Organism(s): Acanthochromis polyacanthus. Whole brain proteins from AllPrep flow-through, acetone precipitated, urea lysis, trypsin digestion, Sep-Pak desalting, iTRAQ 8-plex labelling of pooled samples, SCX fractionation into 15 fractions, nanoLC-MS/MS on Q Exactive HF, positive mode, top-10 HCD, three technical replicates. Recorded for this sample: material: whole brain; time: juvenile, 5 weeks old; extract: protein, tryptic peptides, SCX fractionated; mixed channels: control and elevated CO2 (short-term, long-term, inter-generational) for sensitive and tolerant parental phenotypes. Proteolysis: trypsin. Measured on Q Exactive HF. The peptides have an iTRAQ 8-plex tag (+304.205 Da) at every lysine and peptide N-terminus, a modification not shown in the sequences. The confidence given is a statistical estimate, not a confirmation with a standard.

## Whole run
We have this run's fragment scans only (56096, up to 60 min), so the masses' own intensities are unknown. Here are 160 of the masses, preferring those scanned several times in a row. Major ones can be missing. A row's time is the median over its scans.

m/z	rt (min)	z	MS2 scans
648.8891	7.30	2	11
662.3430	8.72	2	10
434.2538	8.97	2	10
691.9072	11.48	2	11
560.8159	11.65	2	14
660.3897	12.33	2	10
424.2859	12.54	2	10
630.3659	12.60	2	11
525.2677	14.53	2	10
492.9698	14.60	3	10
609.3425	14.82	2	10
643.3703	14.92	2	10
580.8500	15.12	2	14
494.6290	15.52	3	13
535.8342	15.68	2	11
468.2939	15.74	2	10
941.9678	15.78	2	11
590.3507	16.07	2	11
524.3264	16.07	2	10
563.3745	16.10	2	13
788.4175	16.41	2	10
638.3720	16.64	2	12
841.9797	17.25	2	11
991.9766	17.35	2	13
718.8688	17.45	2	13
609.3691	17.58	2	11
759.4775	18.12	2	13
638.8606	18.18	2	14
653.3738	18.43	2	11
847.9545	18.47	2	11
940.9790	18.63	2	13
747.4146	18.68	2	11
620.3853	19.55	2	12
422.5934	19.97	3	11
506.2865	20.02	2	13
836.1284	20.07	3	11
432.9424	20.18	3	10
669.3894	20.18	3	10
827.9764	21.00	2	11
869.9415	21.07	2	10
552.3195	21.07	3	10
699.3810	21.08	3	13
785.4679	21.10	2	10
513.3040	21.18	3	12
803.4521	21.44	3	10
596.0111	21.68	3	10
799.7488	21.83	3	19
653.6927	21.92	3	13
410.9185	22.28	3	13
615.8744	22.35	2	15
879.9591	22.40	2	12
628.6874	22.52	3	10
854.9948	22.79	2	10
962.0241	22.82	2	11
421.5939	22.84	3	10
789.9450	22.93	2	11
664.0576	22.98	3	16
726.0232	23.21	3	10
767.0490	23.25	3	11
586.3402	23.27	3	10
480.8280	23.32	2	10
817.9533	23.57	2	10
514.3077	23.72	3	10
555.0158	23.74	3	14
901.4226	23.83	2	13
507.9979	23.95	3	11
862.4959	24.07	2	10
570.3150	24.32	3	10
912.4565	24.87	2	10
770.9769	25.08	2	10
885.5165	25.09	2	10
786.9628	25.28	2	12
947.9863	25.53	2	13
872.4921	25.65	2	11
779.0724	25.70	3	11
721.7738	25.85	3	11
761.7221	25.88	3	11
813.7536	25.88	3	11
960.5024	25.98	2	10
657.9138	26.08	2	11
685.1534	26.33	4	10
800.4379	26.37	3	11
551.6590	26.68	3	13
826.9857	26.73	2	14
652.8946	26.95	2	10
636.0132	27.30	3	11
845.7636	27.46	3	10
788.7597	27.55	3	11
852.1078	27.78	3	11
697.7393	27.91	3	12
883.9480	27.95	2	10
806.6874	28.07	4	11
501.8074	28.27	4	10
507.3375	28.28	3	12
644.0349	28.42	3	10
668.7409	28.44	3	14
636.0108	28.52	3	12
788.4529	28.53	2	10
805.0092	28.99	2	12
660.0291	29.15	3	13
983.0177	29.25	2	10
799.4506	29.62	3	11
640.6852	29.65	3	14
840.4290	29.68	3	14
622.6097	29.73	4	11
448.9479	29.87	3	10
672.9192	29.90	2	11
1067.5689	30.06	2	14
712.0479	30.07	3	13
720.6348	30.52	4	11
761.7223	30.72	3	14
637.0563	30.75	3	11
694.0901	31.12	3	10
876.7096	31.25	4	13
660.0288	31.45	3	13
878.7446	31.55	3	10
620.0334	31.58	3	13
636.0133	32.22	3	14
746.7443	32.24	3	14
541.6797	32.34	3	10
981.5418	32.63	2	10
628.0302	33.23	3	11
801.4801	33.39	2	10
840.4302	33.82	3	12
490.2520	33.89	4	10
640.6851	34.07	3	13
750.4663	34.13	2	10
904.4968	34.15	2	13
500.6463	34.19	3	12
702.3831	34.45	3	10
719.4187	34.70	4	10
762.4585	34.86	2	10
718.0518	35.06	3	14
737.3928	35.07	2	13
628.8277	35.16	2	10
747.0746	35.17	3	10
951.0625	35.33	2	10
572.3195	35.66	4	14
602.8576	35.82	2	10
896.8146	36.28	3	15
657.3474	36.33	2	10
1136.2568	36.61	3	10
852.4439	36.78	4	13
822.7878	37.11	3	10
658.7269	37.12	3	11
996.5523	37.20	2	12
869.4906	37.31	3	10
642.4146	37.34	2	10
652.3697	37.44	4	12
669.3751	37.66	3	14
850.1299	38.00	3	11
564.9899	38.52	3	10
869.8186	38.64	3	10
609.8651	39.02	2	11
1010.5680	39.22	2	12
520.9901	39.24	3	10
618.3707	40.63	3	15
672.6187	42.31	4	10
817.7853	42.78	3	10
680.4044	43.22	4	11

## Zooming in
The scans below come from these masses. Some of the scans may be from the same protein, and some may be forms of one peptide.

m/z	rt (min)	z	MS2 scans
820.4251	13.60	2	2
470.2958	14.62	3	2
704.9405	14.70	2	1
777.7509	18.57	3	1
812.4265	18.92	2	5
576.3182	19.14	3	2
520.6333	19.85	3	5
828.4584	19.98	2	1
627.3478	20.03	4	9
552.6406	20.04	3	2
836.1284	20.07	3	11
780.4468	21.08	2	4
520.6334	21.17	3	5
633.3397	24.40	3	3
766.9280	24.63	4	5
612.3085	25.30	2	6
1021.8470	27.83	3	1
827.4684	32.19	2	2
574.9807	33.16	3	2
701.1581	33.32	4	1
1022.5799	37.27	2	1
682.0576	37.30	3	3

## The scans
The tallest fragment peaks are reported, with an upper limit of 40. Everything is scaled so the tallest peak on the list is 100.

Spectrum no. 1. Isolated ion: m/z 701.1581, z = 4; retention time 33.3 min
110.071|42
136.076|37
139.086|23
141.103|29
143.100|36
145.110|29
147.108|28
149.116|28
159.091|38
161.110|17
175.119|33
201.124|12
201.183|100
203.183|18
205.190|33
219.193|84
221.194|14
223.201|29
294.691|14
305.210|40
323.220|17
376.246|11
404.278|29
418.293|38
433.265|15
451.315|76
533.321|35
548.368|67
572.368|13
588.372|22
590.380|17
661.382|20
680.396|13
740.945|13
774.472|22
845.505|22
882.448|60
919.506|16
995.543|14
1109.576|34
Possible peptides: {"IDFSDINVLGDINTKPK": "99%"}
Protein: Solute carrier family 12 member 2-like (A0A3Q1ERY4)
Peak annotations: 305.210 (whole tag), 418.293 (b1), 451.315 (y1), 533.321 (b2), 548.368 (y2), 680.396 (b3), 740.945 (y8(2+)), 882.448 (b5), 995.543 (b6), 1109.576 (b7)

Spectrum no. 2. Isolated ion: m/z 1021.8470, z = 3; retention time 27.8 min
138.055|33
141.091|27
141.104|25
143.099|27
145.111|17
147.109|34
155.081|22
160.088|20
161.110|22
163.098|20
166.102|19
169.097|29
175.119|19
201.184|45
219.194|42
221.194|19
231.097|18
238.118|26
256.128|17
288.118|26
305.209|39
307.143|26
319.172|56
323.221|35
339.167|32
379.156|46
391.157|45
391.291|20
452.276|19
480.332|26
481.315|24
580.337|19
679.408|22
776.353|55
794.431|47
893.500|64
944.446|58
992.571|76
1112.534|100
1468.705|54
Possible peptides: {"FQVDVVTEGSSAAPGTTPAPAPGSTDGSR": "90%"}
Protein: Solute carrier family 12 member 2-like (A0A3Q1ERY4)
Peak annotations: 155.081 (internal PG), 160.088 (y3(2+)), 169.097 (internal AP), 175.119 (y1), 231.097 (internal TE), 238.118 (internal PGT-H2O), 256.128 (internal PGT), 288.118 (internal TEG), 319.172 (y3), 452.276 (b1), 580.337 (b2), 679.408 (b3), 776.353 (y8), 794.431 (b4), 893.500 (b5), 944.446 (y10), 992.571 (b6), 1112.534 (y12), 1468.705 (y16)

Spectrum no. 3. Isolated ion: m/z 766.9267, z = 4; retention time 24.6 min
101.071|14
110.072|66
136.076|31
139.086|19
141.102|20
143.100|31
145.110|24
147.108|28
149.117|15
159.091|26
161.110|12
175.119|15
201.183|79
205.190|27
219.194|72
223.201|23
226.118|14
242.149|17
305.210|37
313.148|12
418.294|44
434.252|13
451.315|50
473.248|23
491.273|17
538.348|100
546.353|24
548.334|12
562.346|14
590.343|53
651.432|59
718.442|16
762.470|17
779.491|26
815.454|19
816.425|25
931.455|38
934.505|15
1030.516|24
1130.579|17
Possible peptides: no peptide assigned

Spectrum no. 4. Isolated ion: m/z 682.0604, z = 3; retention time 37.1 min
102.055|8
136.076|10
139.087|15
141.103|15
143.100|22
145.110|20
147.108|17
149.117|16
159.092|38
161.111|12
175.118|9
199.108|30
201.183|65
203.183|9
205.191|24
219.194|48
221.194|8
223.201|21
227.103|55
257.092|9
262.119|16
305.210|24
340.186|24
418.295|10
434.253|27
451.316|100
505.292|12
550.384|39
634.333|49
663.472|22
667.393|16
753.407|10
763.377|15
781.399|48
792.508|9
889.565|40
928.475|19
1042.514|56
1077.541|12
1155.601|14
Possible peptides: {"EAEFFNLPELVK": "90%"}
Protein: Potassium channel tetramerisation domain containing 12b (A0A3Q1G2T7)
Peak annotations: 102.055 (E immonium), 199.108 (internal PE-CO), 227.103 (internal PE), 262.119 (internal FN), 305.210 (whole tag), 340.186 (internal LPE), 434.253 (b1), 451.316 (y1), 505.292 (b2), 550.384 (y2), 634.333 (b3), 663.472 (y3), 753.407 (a4), 781.399 (b4), 792.508 (y4), 889.565 (y5), 928.475 (b5), 1042.514 (b6), 1155.601 (b7)

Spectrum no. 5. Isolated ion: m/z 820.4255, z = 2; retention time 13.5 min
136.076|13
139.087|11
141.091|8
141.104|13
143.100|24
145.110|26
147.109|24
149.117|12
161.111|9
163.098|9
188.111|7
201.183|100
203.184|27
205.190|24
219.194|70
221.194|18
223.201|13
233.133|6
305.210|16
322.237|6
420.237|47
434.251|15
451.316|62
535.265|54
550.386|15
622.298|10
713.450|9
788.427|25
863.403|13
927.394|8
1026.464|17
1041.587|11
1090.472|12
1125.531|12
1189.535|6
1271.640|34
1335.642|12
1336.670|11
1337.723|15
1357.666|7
Possible peptides: {"DDSM[Oxidation]SAYVK": "99%"}
Protein: Acyl-CoA binding domain containing 7 (A0A3Q1FUJ5)
Peak annotations: 136.076 (Y immonium), 305.210 (whole tag), 420.237 (b1), 451.316 (y1), 535.265 (b2), 550.386 (y2), 622.298 (b3), 713.450 (y3), 788.427 (precursor-CH4SO(2+)), 863.403 (b6-CH4SO), 927.394 (b6), 1026.464 (b7-CH4SO), 1041.587 (y7-CH4SO), 1090.472 (b7), 1125.531 (b8-CH4SO), 1189.535 (b8)

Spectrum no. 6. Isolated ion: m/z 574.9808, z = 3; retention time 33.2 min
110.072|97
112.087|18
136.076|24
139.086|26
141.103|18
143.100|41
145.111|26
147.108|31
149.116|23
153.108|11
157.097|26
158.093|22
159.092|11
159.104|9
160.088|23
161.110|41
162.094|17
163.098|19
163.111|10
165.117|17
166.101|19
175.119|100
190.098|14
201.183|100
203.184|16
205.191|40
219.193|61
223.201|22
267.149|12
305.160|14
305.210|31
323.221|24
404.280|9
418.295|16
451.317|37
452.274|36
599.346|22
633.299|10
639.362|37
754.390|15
Possible peptides: {"FFVDRDGFLFR": "99%"}
Protein: Potassium channel tetramerisation domain containing 12b (A0A3Q1G2T7)
Peak annotations: 112.087 (R-NH3 immonium), 158.093 (y1-NH3), 175.119 (y1), 305.160 (y2-NH3), 305.210 (whole tag), 599.346 (b2), 639.362 (y5), 754.390 (y6)

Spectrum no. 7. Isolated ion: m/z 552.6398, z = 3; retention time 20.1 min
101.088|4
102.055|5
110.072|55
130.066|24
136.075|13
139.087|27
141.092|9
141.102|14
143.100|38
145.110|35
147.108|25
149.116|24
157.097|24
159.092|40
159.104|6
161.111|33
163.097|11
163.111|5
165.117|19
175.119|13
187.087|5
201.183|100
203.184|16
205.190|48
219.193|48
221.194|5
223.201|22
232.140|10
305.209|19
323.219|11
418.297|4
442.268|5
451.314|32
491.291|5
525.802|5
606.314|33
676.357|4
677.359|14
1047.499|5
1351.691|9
Possible peptides: {"WDAWEGRK": "95%"}
Protein: Acyl-CoA binding domain containing 7 (A0A3Q1FUJ5)
Peak annotations: 102.055 (E immonium), 159.092 (W immonium), 305.209 (whole tag), 451.314 (y1), 491.291 (b1), 525.802 (y6(2+)), 606.314 (b2), 677.359 (b3)

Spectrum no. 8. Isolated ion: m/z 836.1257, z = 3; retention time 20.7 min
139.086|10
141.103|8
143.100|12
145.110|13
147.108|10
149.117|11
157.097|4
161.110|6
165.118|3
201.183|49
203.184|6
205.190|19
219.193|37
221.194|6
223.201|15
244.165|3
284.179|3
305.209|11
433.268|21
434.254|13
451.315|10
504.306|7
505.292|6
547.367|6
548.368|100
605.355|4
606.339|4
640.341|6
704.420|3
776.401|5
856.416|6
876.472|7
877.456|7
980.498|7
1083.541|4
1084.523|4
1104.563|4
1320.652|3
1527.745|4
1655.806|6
Possible peptides: {"QATVGDINTDRPGLTDPK": "90%"}
Protein: Acyl-CoA binding domain containing 7 (A0A3Q1FUJ5)
Peak annotations: 305.209 (whole tag), 433.268 (b1), 451.315 (y1), 504.306 (b2), 548.368 (y2), 605.355 (b3), 704.420 (b4), 876.472 (b6)

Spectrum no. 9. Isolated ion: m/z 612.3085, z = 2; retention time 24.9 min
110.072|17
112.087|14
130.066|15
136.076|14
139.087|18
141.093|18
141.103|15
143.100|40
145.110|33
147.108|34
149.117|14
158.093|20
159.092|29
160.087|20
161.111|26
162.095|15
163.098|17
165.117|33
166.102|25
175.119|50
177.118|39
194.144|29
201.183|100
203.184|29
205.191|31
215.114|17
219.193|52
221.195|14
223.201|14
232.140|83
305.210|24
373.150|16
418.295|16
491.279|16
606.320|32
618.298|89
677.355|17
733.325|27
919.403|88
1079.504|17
Possible peptides: {"WDAWEGR": "99%"}
Protein: Acyl-CoA binding domain containing 7 (A0A3Q1FUJ5)
Peak annotations: 112.087 (R-NH3 immonium), 158.093 (y1-NH3), 159.092 (W immonium), 175.119 (y1), 215.114 (y2-NH3), 232.140 (y2), 305.210 (whole tag), 373.150 (internal DAW), 606.320 (b2), 618.298 (y5), 677.355 (b3), 733.325 (y6)

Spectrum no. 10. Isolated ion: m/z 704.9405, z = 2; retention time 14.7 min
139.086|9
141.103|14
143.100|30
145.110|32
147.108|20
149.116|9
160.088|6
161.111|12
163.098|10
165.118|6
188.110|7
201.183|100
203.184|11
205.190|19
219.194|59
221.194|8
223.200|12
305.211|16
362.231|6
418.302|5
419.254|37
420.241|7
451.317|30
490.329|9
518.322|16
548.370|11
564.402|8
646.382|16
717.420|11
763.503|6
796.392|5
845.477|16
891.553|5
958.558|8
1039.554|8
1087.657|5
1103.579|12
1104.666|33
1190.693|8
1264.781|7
Possible peptides: {"NNLAQLK": "99%"}
Protein: Optineurin (A0A3Q1GTY4)
Peak annotations: 305.211 (whole tag), 419.254 (b1), 451.317 (y1), 564.402 (y2), 646.382 (b3), 717.420 (b4), 763.503 (y4), 845.477 (b5), 958.558 (b6)

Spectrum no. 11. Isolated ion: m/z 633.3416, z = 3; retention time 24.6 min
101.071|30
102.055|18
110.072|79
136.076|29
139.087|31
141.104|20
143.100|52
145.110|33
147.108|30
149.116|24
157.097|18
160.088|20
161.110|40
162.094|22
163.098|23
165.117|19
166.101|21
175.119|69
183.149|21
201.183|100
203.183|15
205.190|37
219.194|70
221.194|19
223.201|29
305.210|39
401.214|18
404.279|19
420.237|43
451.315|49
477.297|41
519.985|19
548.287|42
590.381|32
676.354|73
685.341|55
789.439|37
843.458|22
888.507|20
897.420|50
Possible peptides: {"DQQLVLPDHFPER": "99%"}
Protein: Potassium channel tetramerisation domain containing 12b (A0A3Q1G2T7)
Peak annotations: 101.071 (Q immonium), 102.055 (E immonium), 110.072 (H immonium), 175.119 (y1), 305.210 (whole tag), 401.214 (y3), 420.237 (b1), 548.287 (y4), 676.354 (b3), 685.341 (y5), 789.439 (b4), 888.507 (b5), 897.420 (y7)

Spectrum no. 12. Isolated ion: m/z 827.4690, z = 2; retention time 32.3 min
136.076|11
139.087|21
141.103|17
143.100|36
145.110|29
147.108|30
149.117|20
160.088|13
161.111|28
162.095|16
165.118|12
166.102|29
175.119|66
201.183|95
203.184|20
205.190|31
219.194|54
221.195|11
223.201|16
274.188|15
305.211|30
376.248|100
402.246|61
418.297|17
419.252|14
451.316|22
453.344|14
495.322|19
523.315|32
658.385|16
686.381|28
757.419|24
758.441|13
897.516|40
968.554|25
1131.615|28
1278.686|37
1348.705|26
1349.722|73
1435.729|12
Possible peptides: {"AFYAPVLADNLR": "99%"}
Protein: Solute carrier family 12 member 2-like (A0A3Q1ERY4)
Peak annotations: 136.076 (Y immonium), 175.119 (y1), 305.211 (whole tag), 376.248 (b1), 402.246 (y3), 495.322 (a2), 523.315 (b2), 658.385 (a3), 686.381 (b3), 757.419 (b4), 897.516 (y8), 968.554 (y9), 1131.615 (y10), 1278.686 (y11)

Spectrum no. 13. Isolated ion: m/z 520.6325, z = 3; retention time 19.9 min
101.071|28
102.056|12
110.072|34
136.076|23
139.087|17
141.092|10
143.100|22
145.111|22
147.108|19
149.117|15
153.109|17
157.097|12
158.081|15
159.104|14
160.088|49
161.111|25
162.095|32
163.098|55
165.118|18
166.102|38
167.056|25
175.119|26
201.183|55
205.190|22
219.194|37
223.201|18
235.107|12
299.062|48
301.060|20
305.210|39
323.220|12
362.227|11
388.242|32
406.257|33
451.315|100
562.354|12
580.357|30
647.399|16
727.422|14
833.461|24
Possible peptides: {"TLQADFEK": "99%"}
Protein: Acyl-CoA binding domain containing 7 (A0A3Q1FUJ5)
Peak annotations: 101.071 (Q immonium), 102.056 (E immonium), 305.210 (whole tag), 406.257 (b1), 451.315 (y1), 580.357 (y2), 647.399 (b3), 727.422 (y3), 833.461 (b5)

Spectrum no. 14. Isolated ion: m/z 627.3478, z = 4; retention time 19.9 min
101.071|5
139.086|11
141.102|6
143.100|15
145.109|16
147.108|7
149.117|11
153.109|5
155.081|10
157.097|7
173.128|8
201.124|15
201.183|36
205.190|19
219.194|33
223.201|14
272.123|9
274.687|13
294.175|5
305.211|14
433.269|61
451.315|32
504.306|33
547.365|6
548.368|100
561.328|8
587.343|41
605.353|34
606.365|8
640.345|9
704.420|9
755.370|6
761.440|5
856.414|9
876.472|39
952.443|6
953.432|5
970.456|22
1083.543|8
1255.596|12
Same neutral mass as scan 8, in a different charge state. Recurring here: scan 8's b1, b2, b3, b4, b6, y1 and y2.
Possible peptides: {"QATVGDINTDRPGLTDPK": "90%"}
Protein: Acyl-CoA binding domain containing 7 (A0A3Q1FUJ5)
Peak annotations: 101.071 (Q immonium), 155.081 (internal PG), 157.097 (internal VG), 173.128 (internal TV-CO), 201.124 (internal TV), 272.123 (internal VGD), 274.687 (y2(2+)), 305.211 (whole tag), 433.269 (b1), 451.315 (y1), 504.306 (b2), 548.368 (y2), 587.343 (b3-H2O), 605.353 (b3), 704.420 (b4), 761.440 (b5), 876.472 (b6)

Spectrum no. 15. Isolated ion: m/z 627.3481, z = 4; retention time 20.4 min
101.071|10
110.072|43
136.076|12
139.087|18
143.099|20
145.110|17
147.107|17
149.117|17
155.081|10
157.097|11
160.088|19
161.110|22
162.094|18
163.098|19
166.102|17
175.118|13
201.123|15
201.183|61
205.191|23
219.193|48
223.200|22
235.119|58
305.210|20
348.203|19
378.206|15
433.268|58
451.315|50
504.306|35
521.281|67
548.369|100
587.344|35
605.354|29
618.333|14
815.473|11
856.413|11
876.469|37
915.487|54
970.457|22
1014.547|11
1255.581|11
The same precursor as scan 14. Shared peaks include scan 14's b1, b2, b3, b6, y1 and y2.
Possible peptides: {"QATVGDINTDRPGLTDPK": "90%"}
Protein: Acyl-CoA binding domain containing 7 (A0A3Q1FUJ5)
Peak annotations: 101.071 (Q immonium), 305.210 (whole tag), 433.268 (b1), 451.315 (y1), 504.306 (b2), 548.369 (y2), 587.344 (b3-H2O), 605.354 (b3), 876.469 (b6)

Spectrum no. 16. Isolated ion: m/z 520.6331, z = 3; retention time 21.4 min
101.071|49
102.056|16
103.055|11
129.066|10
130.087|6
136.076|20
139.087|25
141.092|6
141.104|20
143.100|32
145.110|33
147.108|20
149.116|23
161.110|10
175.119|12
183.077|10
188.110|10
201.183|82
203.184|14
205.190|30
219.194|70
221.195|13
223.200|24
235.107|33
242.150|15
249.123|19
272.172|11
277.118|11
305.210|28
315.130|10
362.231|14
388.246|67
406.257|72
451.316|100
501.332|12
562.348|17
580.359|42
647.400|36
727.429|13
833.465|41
Same precursor as scan 13. The peaks in common include scan 13's b1, b3, b5, y1, y2 and y3.
Possible peptides: {"TLQADFEK": "99%"}
Protein: Acyl-CoA binding domain containing 7 (A0A3Q1FUJ5)
Peak annotations: 101.071 (Q immonium), 102.056 (E immonium), 305.210 (whole tag), 315.130 (internal QAD), 406.257 (b1), 451.316 (y1), 501.332 (b2-H2O), 562.348 (y2-H2O), 580.359 (y2), 647.400 (b3), 727.429 (y3), 833.465 (b5)

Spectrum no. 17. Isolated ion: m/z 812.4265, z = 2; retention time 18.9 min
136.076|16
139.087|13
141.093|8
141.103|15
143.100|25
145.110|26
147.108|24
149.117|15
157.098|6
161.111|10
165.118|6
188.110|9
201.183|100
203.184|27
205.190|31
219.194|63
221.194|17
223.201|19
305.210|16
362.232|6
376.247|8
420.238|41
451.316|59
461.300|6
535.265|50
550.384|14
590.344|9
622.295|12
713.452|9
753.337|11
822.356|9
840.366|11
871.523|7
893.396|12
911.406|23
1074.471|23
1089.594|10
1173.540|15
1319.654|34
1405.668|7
Compared with scan 5, this peptide measures about 16.00 Da lighter. The peaks in common include that scan's b1, b2, b3, y1, y2 and y3. Shifted by that mass: that scan's b6 to 911.406, b7 to 1074.471, b8 to 1173.540.
Possible peptides: {"DDSMSAYVK": "99%"}
Protein: Acyl-CoA binding domain containing 7 (A0A3Q1FUJ5)
Peak annotations: 136.076 (Y immonium), 305.210 (whole tag), 420.238 (b1), 451.316 (y1), 535.265 (b2), 550.384 (y2), 622.295 (b3), 713.452 (y3), 753.337 (b4), 822.356 (b5-H2O), 840.366 (b5), 871.523 (y5), 893.396 (b6-H2O), 911.406 (b6), 1074.471 (b7), 1089.594 (y7), 1173.540 (b8)

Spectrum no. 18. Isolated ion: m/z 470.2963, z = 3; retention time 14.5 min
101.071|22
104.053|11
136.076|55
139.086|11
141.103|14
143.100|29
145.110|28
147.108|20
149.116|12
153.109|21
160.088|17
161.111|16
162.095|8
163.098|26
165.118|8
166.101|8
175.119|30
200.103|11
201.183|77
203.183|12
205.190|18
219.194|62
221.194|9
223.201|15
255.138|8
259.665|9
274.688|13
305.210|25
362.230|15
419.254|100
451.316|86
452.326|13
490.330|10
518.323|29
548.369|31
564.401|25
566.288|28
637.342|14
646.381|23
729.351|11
The same neutral mass as scan 10, in a different charge state and at about the same time. Recurring here: that scan's b1, b3, y1 and y2.
Possible peptides: {"NNLAQLK": "99%"}
Protein: Optineurin (A0A3Q1GTY4)
Peak annotations: 101.071 (Q immonium), 305.210 (whole tag), 419.254 (b1), 451.316 (y1), 564.401 (y2), 646.381 (b3)

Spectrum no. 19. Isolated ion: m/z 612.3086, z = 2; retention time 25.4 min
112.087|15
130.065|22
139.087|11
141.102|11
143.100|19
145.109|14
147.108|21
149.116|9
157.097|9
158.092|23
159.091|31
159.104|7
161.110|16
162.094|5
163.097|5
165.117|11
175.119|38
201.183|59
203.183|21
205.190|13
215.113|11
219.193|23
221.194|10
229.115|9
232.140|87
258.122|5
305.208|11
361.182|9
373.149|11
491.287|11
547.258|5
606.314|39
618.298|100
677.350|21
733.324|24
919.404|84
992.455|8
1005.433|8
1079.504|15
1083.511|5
The same precursor as scan 9. The peaks in common include scan 9's b2, b3, y1, y2, y5 and y6.
Possible peptides: {"WDAWEGR": "99%"}
Protein: Acyl-CoA binding domain containing 7 (A0A3Q1FUJ5)
Peak annotations: 112.087 (R-NH3 immonium), 158.092 (y1-NH3), 159.091 (W immonium), 175.119 (y1), 215.113 (y2-NH3), 232.140 (y2), 258.122 (internal AW), 361.182 (y3), 373.149 (internal DAW), 491.287 (b1), 547.258 (y4), 606.314 (b2), 618.298 (y5), 677.350 (b3), 733.324 (y6)

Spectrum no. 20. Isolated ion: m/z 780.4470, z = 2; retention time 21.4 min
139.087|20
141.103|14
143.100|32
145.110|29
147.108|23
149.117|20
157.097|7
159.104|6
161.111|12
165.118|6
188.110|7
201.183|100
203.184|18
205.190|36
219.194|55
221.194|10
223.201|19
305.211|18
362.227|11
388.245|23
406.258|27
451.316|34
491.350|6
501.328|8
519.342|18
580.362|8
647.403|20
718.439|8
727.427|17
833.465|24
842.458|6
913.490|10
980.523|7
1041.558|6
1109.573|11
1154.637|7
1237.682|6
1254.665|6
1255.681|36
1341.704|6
Same neutral mass as scan 16, at another charge and at about the same time. Recurring here: scan 16's b1, b3, b5, y1, y2 and y3.
Possible peptides: {"TLQADFEK": "99%"}
Protein: Acyl-CoA binding domain containing 7 (A0A3Q1FUJ5)
Peak annotations: 305.211 (whole tag), 406.258 (b1), 451.316 (y1), 491.350 (a2), 501.328 (b2-H2O), 519.342 (b2), 580.362 (y2), 647.403 (b3), 718.439 (b4), 727.427 (y3), 833.465 (b5), 842.458 (y4), 913.490 (y5), 980.523 (b6), 1041.558 (y6), 1109.573 (b7), 1154.637 (y7)

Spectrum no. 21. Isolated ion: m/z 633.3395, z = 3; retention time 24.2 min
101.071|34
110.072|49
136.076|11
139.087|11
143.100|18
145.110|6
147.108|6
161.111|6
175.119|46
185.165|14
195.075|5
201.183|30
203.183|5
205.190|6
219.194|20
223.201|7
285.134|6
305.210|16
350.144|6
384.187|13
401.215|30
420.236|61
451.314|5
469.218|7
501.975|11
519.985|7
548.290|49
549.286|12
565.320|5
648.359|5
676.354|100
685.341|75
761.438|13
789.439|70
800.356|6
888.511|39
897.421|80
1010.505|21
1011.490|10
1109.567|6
The same precursor as scan 11 and at about the same time. Recurring here: scan 11's b1, b3, b4, b5, y1, y3, y5 and y7.
Possible peptides: {"DQQLVLPDHFPER": "99%"}
Protein: Potassium channel tetramerisation domain containing 12b (A0A3Q1G2T7)
Peak annotations: 101.071 (Q immonium), 110.072 (H immonium), 175.119 (y1), 285.134 (internal HF), 305.210 (whole tag), 350.144 (internal PDH), 384.187 (y3-NH3), 401.215 (y3), 420.236 (b1), 548.290 (b2), 648.359 (a3), 676.354 (b3), 685.341 (y5), 789.439 (b4), 800.356 (y6), 888.511 (b5), 897.421 (y7), 1010.505 (y8), 1109.567 (y9)

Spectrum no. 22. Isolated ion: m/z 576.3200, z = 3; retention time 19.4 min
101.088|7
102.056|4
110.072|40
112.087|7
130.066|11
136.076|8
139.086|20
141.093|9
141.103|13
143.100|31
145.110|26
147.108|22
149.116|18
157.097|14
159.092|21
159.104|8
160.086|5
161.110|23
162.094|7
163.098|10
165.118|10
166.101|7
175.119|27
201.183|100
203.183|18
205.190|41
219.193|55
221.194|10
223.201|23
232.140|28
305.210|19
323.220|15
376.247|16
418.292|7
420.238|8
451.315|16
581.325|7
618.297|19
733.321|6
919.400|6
Against scan 19, the neutral mass is about 503.34 Da heavier. The peaks in common include that scan's y1, y2, y5 and y6.
Possible peptides: {"AKWDAWEGR": "99%"}
Protein: Acyl-CoA binding domain containing 7 (A0A3Q1FUJ5)
Peak annotations: 102.056 (E immonium), 112.087 (R-NH3 immonium), 159.092 (W immonium), 175.119 (y1), 232.140 (y2), 305.210 (whole tag), 376.247 (b1), 618.297 (y5), 733.321 (y6), 919.400 (y7)

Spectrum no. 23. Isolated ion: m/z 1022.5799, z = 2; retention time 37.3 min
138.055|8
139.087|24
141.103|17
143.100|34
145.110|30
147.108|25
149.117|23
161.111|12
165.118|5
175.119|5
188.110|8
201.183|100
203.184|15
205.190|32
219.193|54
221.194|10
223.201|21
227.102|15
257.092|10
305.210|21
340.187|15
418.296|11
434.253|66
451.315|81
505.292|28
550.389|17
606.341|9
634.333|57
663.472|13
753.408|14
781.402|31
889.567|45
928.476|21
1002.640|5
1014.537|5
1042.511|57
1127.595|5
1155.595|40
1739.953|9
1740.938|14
The same neutral mass as scan 4, at another charge and at about the same time. Recurring here: that scan's b4, b5, b6, b7, y1, y2, y3 and y5.
Possible peptides: {"EAEFFNLPELVK": "99%"}
Protein: Potassium channel tetramerisation domain containing 12b (A0A3Q1G2T7)
Peak annotations: 227.102 (internal PE), 305.210 (whole tag), 340.187 (internal LPE), 434.253 (b1), 451.315 (y1), 505.292 (b2), 550.389 (y2), 606.341 (a3), 634.333 (b3), 663.472 (y3), 753.408 (a4), 781.402 (b4), 889.567 (y5), 928.476 (b5), 1002.640 (y6), 1042.511 (b6), 1127.595 (a7), 1155.595 (b7)

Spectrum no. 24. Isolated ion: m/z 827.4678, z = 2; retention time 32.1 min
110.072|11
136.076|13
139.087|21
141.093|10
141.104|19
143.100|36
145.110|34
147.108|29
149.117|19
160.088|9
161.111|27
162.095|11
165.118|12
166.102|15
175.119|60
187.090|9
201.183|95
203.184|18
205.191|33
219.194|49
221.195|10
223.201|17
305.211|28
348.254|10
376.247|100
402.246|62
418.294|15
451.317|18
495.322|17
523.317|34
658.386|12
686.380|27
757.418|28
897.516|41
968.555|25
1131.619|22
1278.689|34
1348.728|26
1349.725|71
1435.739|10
The same precursor as scan 12 and at about the same time. The peaks in common include scan 12's b3, b4, y1, y3, y8, y9, y10 and y11.
Possible peptides: {"AFYAPVLADNLR": "99%"}
Protein: Solute carrier family 12 member 2-like (A0A3Q1ERY4)
Peak annotations: 136.076 (Y immonium), 175.119 (y1), 305.211 (whole tag), 348.254 (a1), 376.247 (b1), 402.246 (y3), 495.322 (a2), 523.317 (b2), 658.386 (a3), 686.380 (b3), 757.418 (b4), 897.516 (y8), 968.555 (y9), 1131.619 (y10), 1278.689 (y11), 1348.728 (b10-H2O), 1349.725 (b10-NH3)

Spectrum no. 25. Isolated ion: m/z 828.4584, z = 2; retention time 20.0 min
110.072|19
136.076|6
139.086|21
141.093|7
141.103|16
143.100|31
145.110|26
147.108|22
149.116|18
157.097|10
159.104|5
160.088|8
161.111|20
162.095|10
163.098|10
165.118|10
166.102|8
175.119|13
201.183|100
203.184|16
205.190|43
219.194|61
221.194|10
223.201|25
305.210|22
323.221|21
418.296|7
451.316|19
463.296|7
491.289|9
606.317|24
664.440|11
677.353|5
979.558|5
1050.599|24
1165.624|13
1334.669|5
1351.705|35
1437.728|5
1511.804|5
The same neutral mass as scan 7, in a different charge state and at about the same time. The peaks in common include scan 7's b1, b2, b3 and y1.
Possible peptides: {"WDAWEGRK": "99%"}
Protein: Acyl-CoA binding domain containing 7 (A0A3Q1FUJ5)
Peak annotations: 305.210 (whole tag), 451.316 (y1), 463.296 (a1), 491.289 (b1), 606.317 (b2), 664.440 (y3), 677.353 (b3), 979.558 (y5), 1050.599 (y6), 1165.624 (y7)

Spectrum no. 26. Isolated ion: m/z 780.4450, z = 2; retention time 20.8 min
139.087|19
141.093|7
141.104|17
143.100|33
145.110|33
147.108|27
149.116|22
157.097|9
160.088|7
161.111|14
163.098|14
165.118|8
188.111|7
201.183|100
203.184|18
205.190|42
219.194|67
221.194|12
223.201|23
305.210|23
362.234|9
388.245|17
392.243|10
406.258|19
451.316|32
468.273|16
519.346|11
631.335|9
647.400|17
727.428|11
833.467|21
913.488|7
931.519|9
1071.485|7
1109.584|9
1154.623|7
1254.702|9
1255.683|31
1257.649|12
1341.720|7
The same neutral mass as scan 13, in a different charge state. The peaks in common include scan 13's b1, b3, b5, y1 and y3.
Possible peptides: {"TLQADFEK": "99%"}
Protein: Acyl-CoA binding domain containing 7 (A0A3Q1FUJ5)
Peak annotations: 305.210 (whole tag), 406.258 (b1), 451.316 (y1), 519.346 (b2), 647.400 (b3), 727.428 (y3), 833.467 (b5), 913.488 (y5), 1109.584 (b7), 1154.623 (y7)

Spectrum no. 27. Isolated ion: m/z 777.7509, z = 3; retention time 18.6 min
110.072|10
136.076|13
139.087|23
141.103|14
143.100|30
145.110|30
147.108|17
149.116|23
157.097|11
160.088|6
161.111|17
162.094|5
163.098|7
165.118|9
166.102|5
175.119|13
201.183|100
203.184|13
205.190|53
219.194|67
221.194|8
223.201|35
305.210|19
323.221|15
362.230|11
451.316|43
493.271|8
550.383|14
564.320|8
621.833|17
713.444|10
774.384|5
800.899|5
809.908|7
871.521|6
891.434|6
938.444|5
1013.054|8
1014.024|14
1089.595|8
Compared with scan 17, this peptide measures about 707.39 Da heavier. The peaks in common include that scan's y1, y2, y3, y5 and y7.
Possible peptides: {"GMSKDDSMSAYVK": "99%"}
Protein: Acyl-CoA binding domain containing 7 (A0A3Q1FUJ5)
Peak annotations: 136.076 (Y immonium), 305.210 (whole tag), 362.230 (b1), 451.316 (y1), 493.271 (b2), 550.383 (y2), 564.320 (b5(2+)), 621.833 (b6(2+)), 713.444 (y3), 774.384 (b9(2+)), 800.899 (b10-H2O(2+)), 809.908 (b10(2+)), 871.521 (y5), 891.434 (b11(2+)), 1089.595 (y7)

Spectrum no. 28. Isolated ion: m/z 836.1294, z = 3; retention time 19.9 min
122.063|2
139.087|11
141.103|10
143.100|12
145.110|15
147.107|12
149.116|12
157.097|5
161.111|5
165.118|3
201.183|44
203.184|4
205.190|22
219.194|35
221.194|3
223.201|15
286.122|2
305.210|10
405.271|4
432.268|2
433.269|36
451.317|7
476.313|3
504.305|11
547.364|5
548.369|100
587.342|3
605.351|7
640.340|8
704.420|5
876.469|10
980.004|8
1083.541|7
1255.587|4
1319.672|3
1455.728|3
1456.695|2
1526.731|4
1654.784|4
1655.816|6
Same neutral mass as scan 15, at another charge. The peaks in common include scan 15's b1, b2, b3, b6, y1 and y2.
Possible peptides: {"QATVGDINTDRPGLTDPK": "90%"}
Protein: Acyl-CoA binding domain containing 7 (A0A3Q1FUJ5)
Peak annotations: 157.097 (internal VG), 305.210 (whole tag), 405.271 (a1), 433.269 (b1), 451.317 (y1), 476.313 (a2), 504.305 (b2), 548.369 (y2), 587.342 (b3-H2O), 605.351 (b3), 704.420 (b4), 876.469 (b6), 980.004 (b16(2+)), 1319.672 (b10)

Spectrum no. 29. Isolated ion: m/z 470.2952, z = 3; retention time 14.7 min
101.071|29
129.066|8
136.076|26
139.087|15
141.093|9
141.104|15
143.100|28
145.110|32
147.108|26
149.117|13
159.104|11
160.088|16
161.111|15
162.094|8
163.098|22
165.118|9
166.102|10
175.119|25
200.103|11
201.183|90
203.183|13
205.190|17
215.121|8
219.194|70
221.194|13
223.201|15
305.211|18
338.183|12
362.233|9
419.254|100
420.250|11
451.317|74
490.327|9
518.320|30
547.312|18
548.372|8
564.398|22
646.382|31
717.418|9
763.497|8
Same neutral mass as scan 10, at another charge and at about the same time. Recurring here: scan 10's b1, b3, b4, y1, y2 and y4.
Possible peptides: {"NNLAQLK": "99%"}
Protein: Optineurin (A0A3Q1GTY4)
Peak annotations: 101.071 (Q immonium), 305.211 (whole tag), 419.254 (b1), 451.317 (y1), 564.398 (y2), 646.382 (b3), 717.418 (b4), 763.497 (y4)

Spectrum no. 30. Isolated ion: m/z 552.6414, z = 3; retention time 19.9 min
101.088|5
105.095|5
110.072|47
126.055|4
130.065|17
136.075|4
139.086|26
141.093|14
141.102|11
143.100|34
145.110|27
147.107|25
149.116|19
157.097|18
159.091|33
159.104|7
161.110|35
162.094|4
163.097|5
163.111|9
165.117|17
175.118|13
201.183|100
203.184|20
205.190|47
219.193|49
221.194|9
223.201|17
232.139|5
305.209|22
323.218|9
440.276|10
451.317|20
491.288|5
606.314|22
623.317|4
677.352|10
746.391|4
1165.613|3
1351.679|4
The same neutral mass as scan 25, in a different charge state and at about the same time. Shared peaks include scan 25's b1, b2, b3, y1 and y7.
Possible peptides: {"WDAWEGRK": "90%"}
Protein: Acyl-CoA binding domain containing 7 (A0A3Q1FUJ5)
Peak annotations: 159.091 (W immonium), 305.209 (whole tag), 451.317 (y1), 491.288 (b1), 606.314 (b2), 677.352 (b3), 1165.613 (y7)

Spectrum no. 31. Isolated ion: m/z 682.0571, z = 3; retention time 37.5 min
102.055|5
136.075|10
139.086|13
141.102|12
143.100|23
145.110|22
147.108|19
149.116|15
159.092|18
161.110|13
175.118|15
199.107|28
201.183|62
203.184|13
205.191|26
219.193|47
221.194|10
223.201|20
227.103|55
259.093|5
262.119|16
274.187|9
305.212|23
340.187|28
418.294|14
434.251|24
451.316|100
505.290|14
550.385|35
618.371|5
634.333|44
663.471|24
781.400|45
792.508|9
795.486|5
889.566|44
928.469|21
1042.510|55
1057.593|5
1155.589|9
Same neutral mass as scan 23, in a different charge state and at about the same time. Recurring here: scan 23's b4, b5, b6, b7, y1, y2, y3 and y5.
Possible peptides: {"EAEFFNLPELVK": "99%"}
Protein: Potassium channel tetramerisation domain containing 12b (A0A3Q1G2T7)
Peak annotations: 102.055 (E immonium), 199.107 (internal PE-CO), 227.103 (internal PE), 262.119 (internal FN), 305.212 (whole tag), 340.187 (internal LPE), 434.251 (b1), 451.316 (y1), 505.290 (b2), 550.385 (y2), 634.333 (b3), 663.471 (y3), 781.400 (b4), 792.508 (y4), 889.566 (y5), 928.469 (b5), 1042.510 (b6), 1155.589 (b7)

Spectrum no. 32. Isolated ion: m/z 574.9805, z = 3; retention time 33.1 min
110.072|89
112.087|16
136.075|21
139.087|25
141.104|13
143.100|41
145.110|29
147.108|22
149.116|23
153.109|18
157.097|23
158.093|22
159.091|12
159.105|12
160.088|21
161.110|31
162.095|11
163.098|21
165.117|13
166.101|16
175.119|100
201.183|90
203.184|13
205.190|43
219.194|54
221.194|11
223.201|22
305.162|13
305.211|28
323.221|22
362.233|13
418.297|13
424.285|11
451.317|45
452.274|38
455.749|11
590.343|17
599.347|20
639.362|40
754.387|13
The same precursor as scan 6 and at about the same time. Shared peaks include that scan's b2, y1, y5 and y6.
Possible peptides: {"FFVDRDGFLFR": "99%"}
Protein: Potassium channel tetramerisation domain containing 12b (A0A3Q1G2T7)
Peak annotations: 112.087 (R-NH3 immonium), 158.093 (y1-NH3), 175.119 (y1), 305.162 (y2-NH3), 305.211 (whole tag), 424.285 (a1), 452.274 (b1), 455.749 (y7(2+)), 599.347 (b2), 639.362 (y5), 754.387 (y6)

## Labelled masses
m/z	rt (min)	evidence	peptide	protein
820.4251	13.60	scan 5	DDSM[Oxidation]SAYVK	Acyl-CoA binding domain containing 7 (A0A3Q1FUJ5)
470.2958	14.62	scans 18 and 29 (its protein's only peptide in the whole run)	NNLAQLK	Optineurin (A0A3Q1GTY4) (rests on one peptide)
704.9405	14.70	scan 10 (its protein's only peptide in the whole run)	NNLAQLK	Optineurin (A0A3Q1GTY4) (rests on one peptide)
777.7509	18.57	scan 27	GMSKDDSMSAYVK	Acyl-CoA binding domain containing 7 (A0A3Q1FUJ5)
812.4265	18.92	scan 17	DDSMSAYVK	Acyl-CoA binding domain containing 7 (A0A3Q1FUJ5)
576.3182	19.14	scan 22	AKWDAWEGR	Acyl-CoA binding domain containing 7 (A0A3Q1FUJ5)
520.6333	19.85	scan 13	TLQADFEK	Acyl-CoA binding domain containing 7 (A0A3Q1FUJ5)
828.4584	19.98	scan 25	WDAWEGRK	Acyl-CoA binding domain containing 7 (A0A3Q1FUJ5)
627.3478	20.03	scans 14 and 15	QATVGDINTDRPGLTDPK	Acyl-CoA binding domain containing 7 (A0A3Q1FUJ5)
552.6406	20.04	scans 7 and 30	WDAWEGRK	Acyl-CoA binding domain containing 7 (A0A3Q1FUJ5)
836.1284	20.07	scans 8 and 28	QATVGDINTDRPGLTDPK	Acyl-CoA binding domain containing 7 (A0A3Q1FUJ5)
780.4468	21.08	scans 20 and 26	TLQADFEK	Acyl-CoA binding domain containing 7 (A0A3Q1FUJ5)
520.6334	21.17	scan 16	TLQADFEK	Acyl-CoA binding domain containing 7 (A0A3Q1FUJ5)
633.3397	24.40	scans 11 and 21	DQQLVLPDHFPER	Potassium channel tetramerisation domain containing 12b (A0A3Q1G2T7)
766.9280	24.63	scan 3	no label	-
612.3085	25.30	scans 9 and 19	WDAWEGR	Acyl-CoA binding domain containing 7 (A0A3Q1FUJ5)
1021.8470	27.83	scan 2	FQVDVVTEGSSAAPGTTPAPAPGSTDGSR	Solute carrier family 12 member 2-like (A0A3Q1ERY4)
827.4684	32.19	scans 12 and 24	AFYAPVLADNLR	Solute carrier family 12 member 2-like (A0A3Q1ERY4)
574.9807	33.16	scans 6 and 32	FFVDRDGFLFR	Potassium channel tetramerisation domain containing 12b (A0A3Q1G2T7)
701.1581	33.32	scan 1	IDFSDINVLGDINTKPK	Solute carrier family 12 member 2-like (A0A3Q1ERY4)
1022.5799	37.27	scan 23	EAEFFNLPELVK	Potassium channel tetramerisation domain containing 12b (A0A3Q1G2T7)
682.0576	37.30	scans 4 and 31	EAEFFNLPELVK	Potassium channel tetramerisation domain containing 12b (A0A3Q1G2T7)

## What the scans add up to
- Scans 1, 2, 12 and 24: 3 peptides of Solute carrier family 12 member 2-like (A0A3Q1ERY4). These scans cover residues 18-46, 755-766 and 969-985 of its 1056 residues.
- Scans 4, 6, 11, 21, 23, 31 and 32: 3 peptides of Potassium channel tetramerisation domain containing 12b (A0A3Q1G2T7). These scans cover residues 63-73, 81-93 and 99-110 of its 469 residues.
- Scans 5, 7, 8, 9, 13, 14, 15, 16, 17, 19, 20, 22, 25, 26, 27, 28 and 30: 7 peptides of Acyl-CoA binding domain containing 7 (A0A3Q1FUJ5). These scans cover residues 2-9, 35-52 and 55-77 of its 88 residues.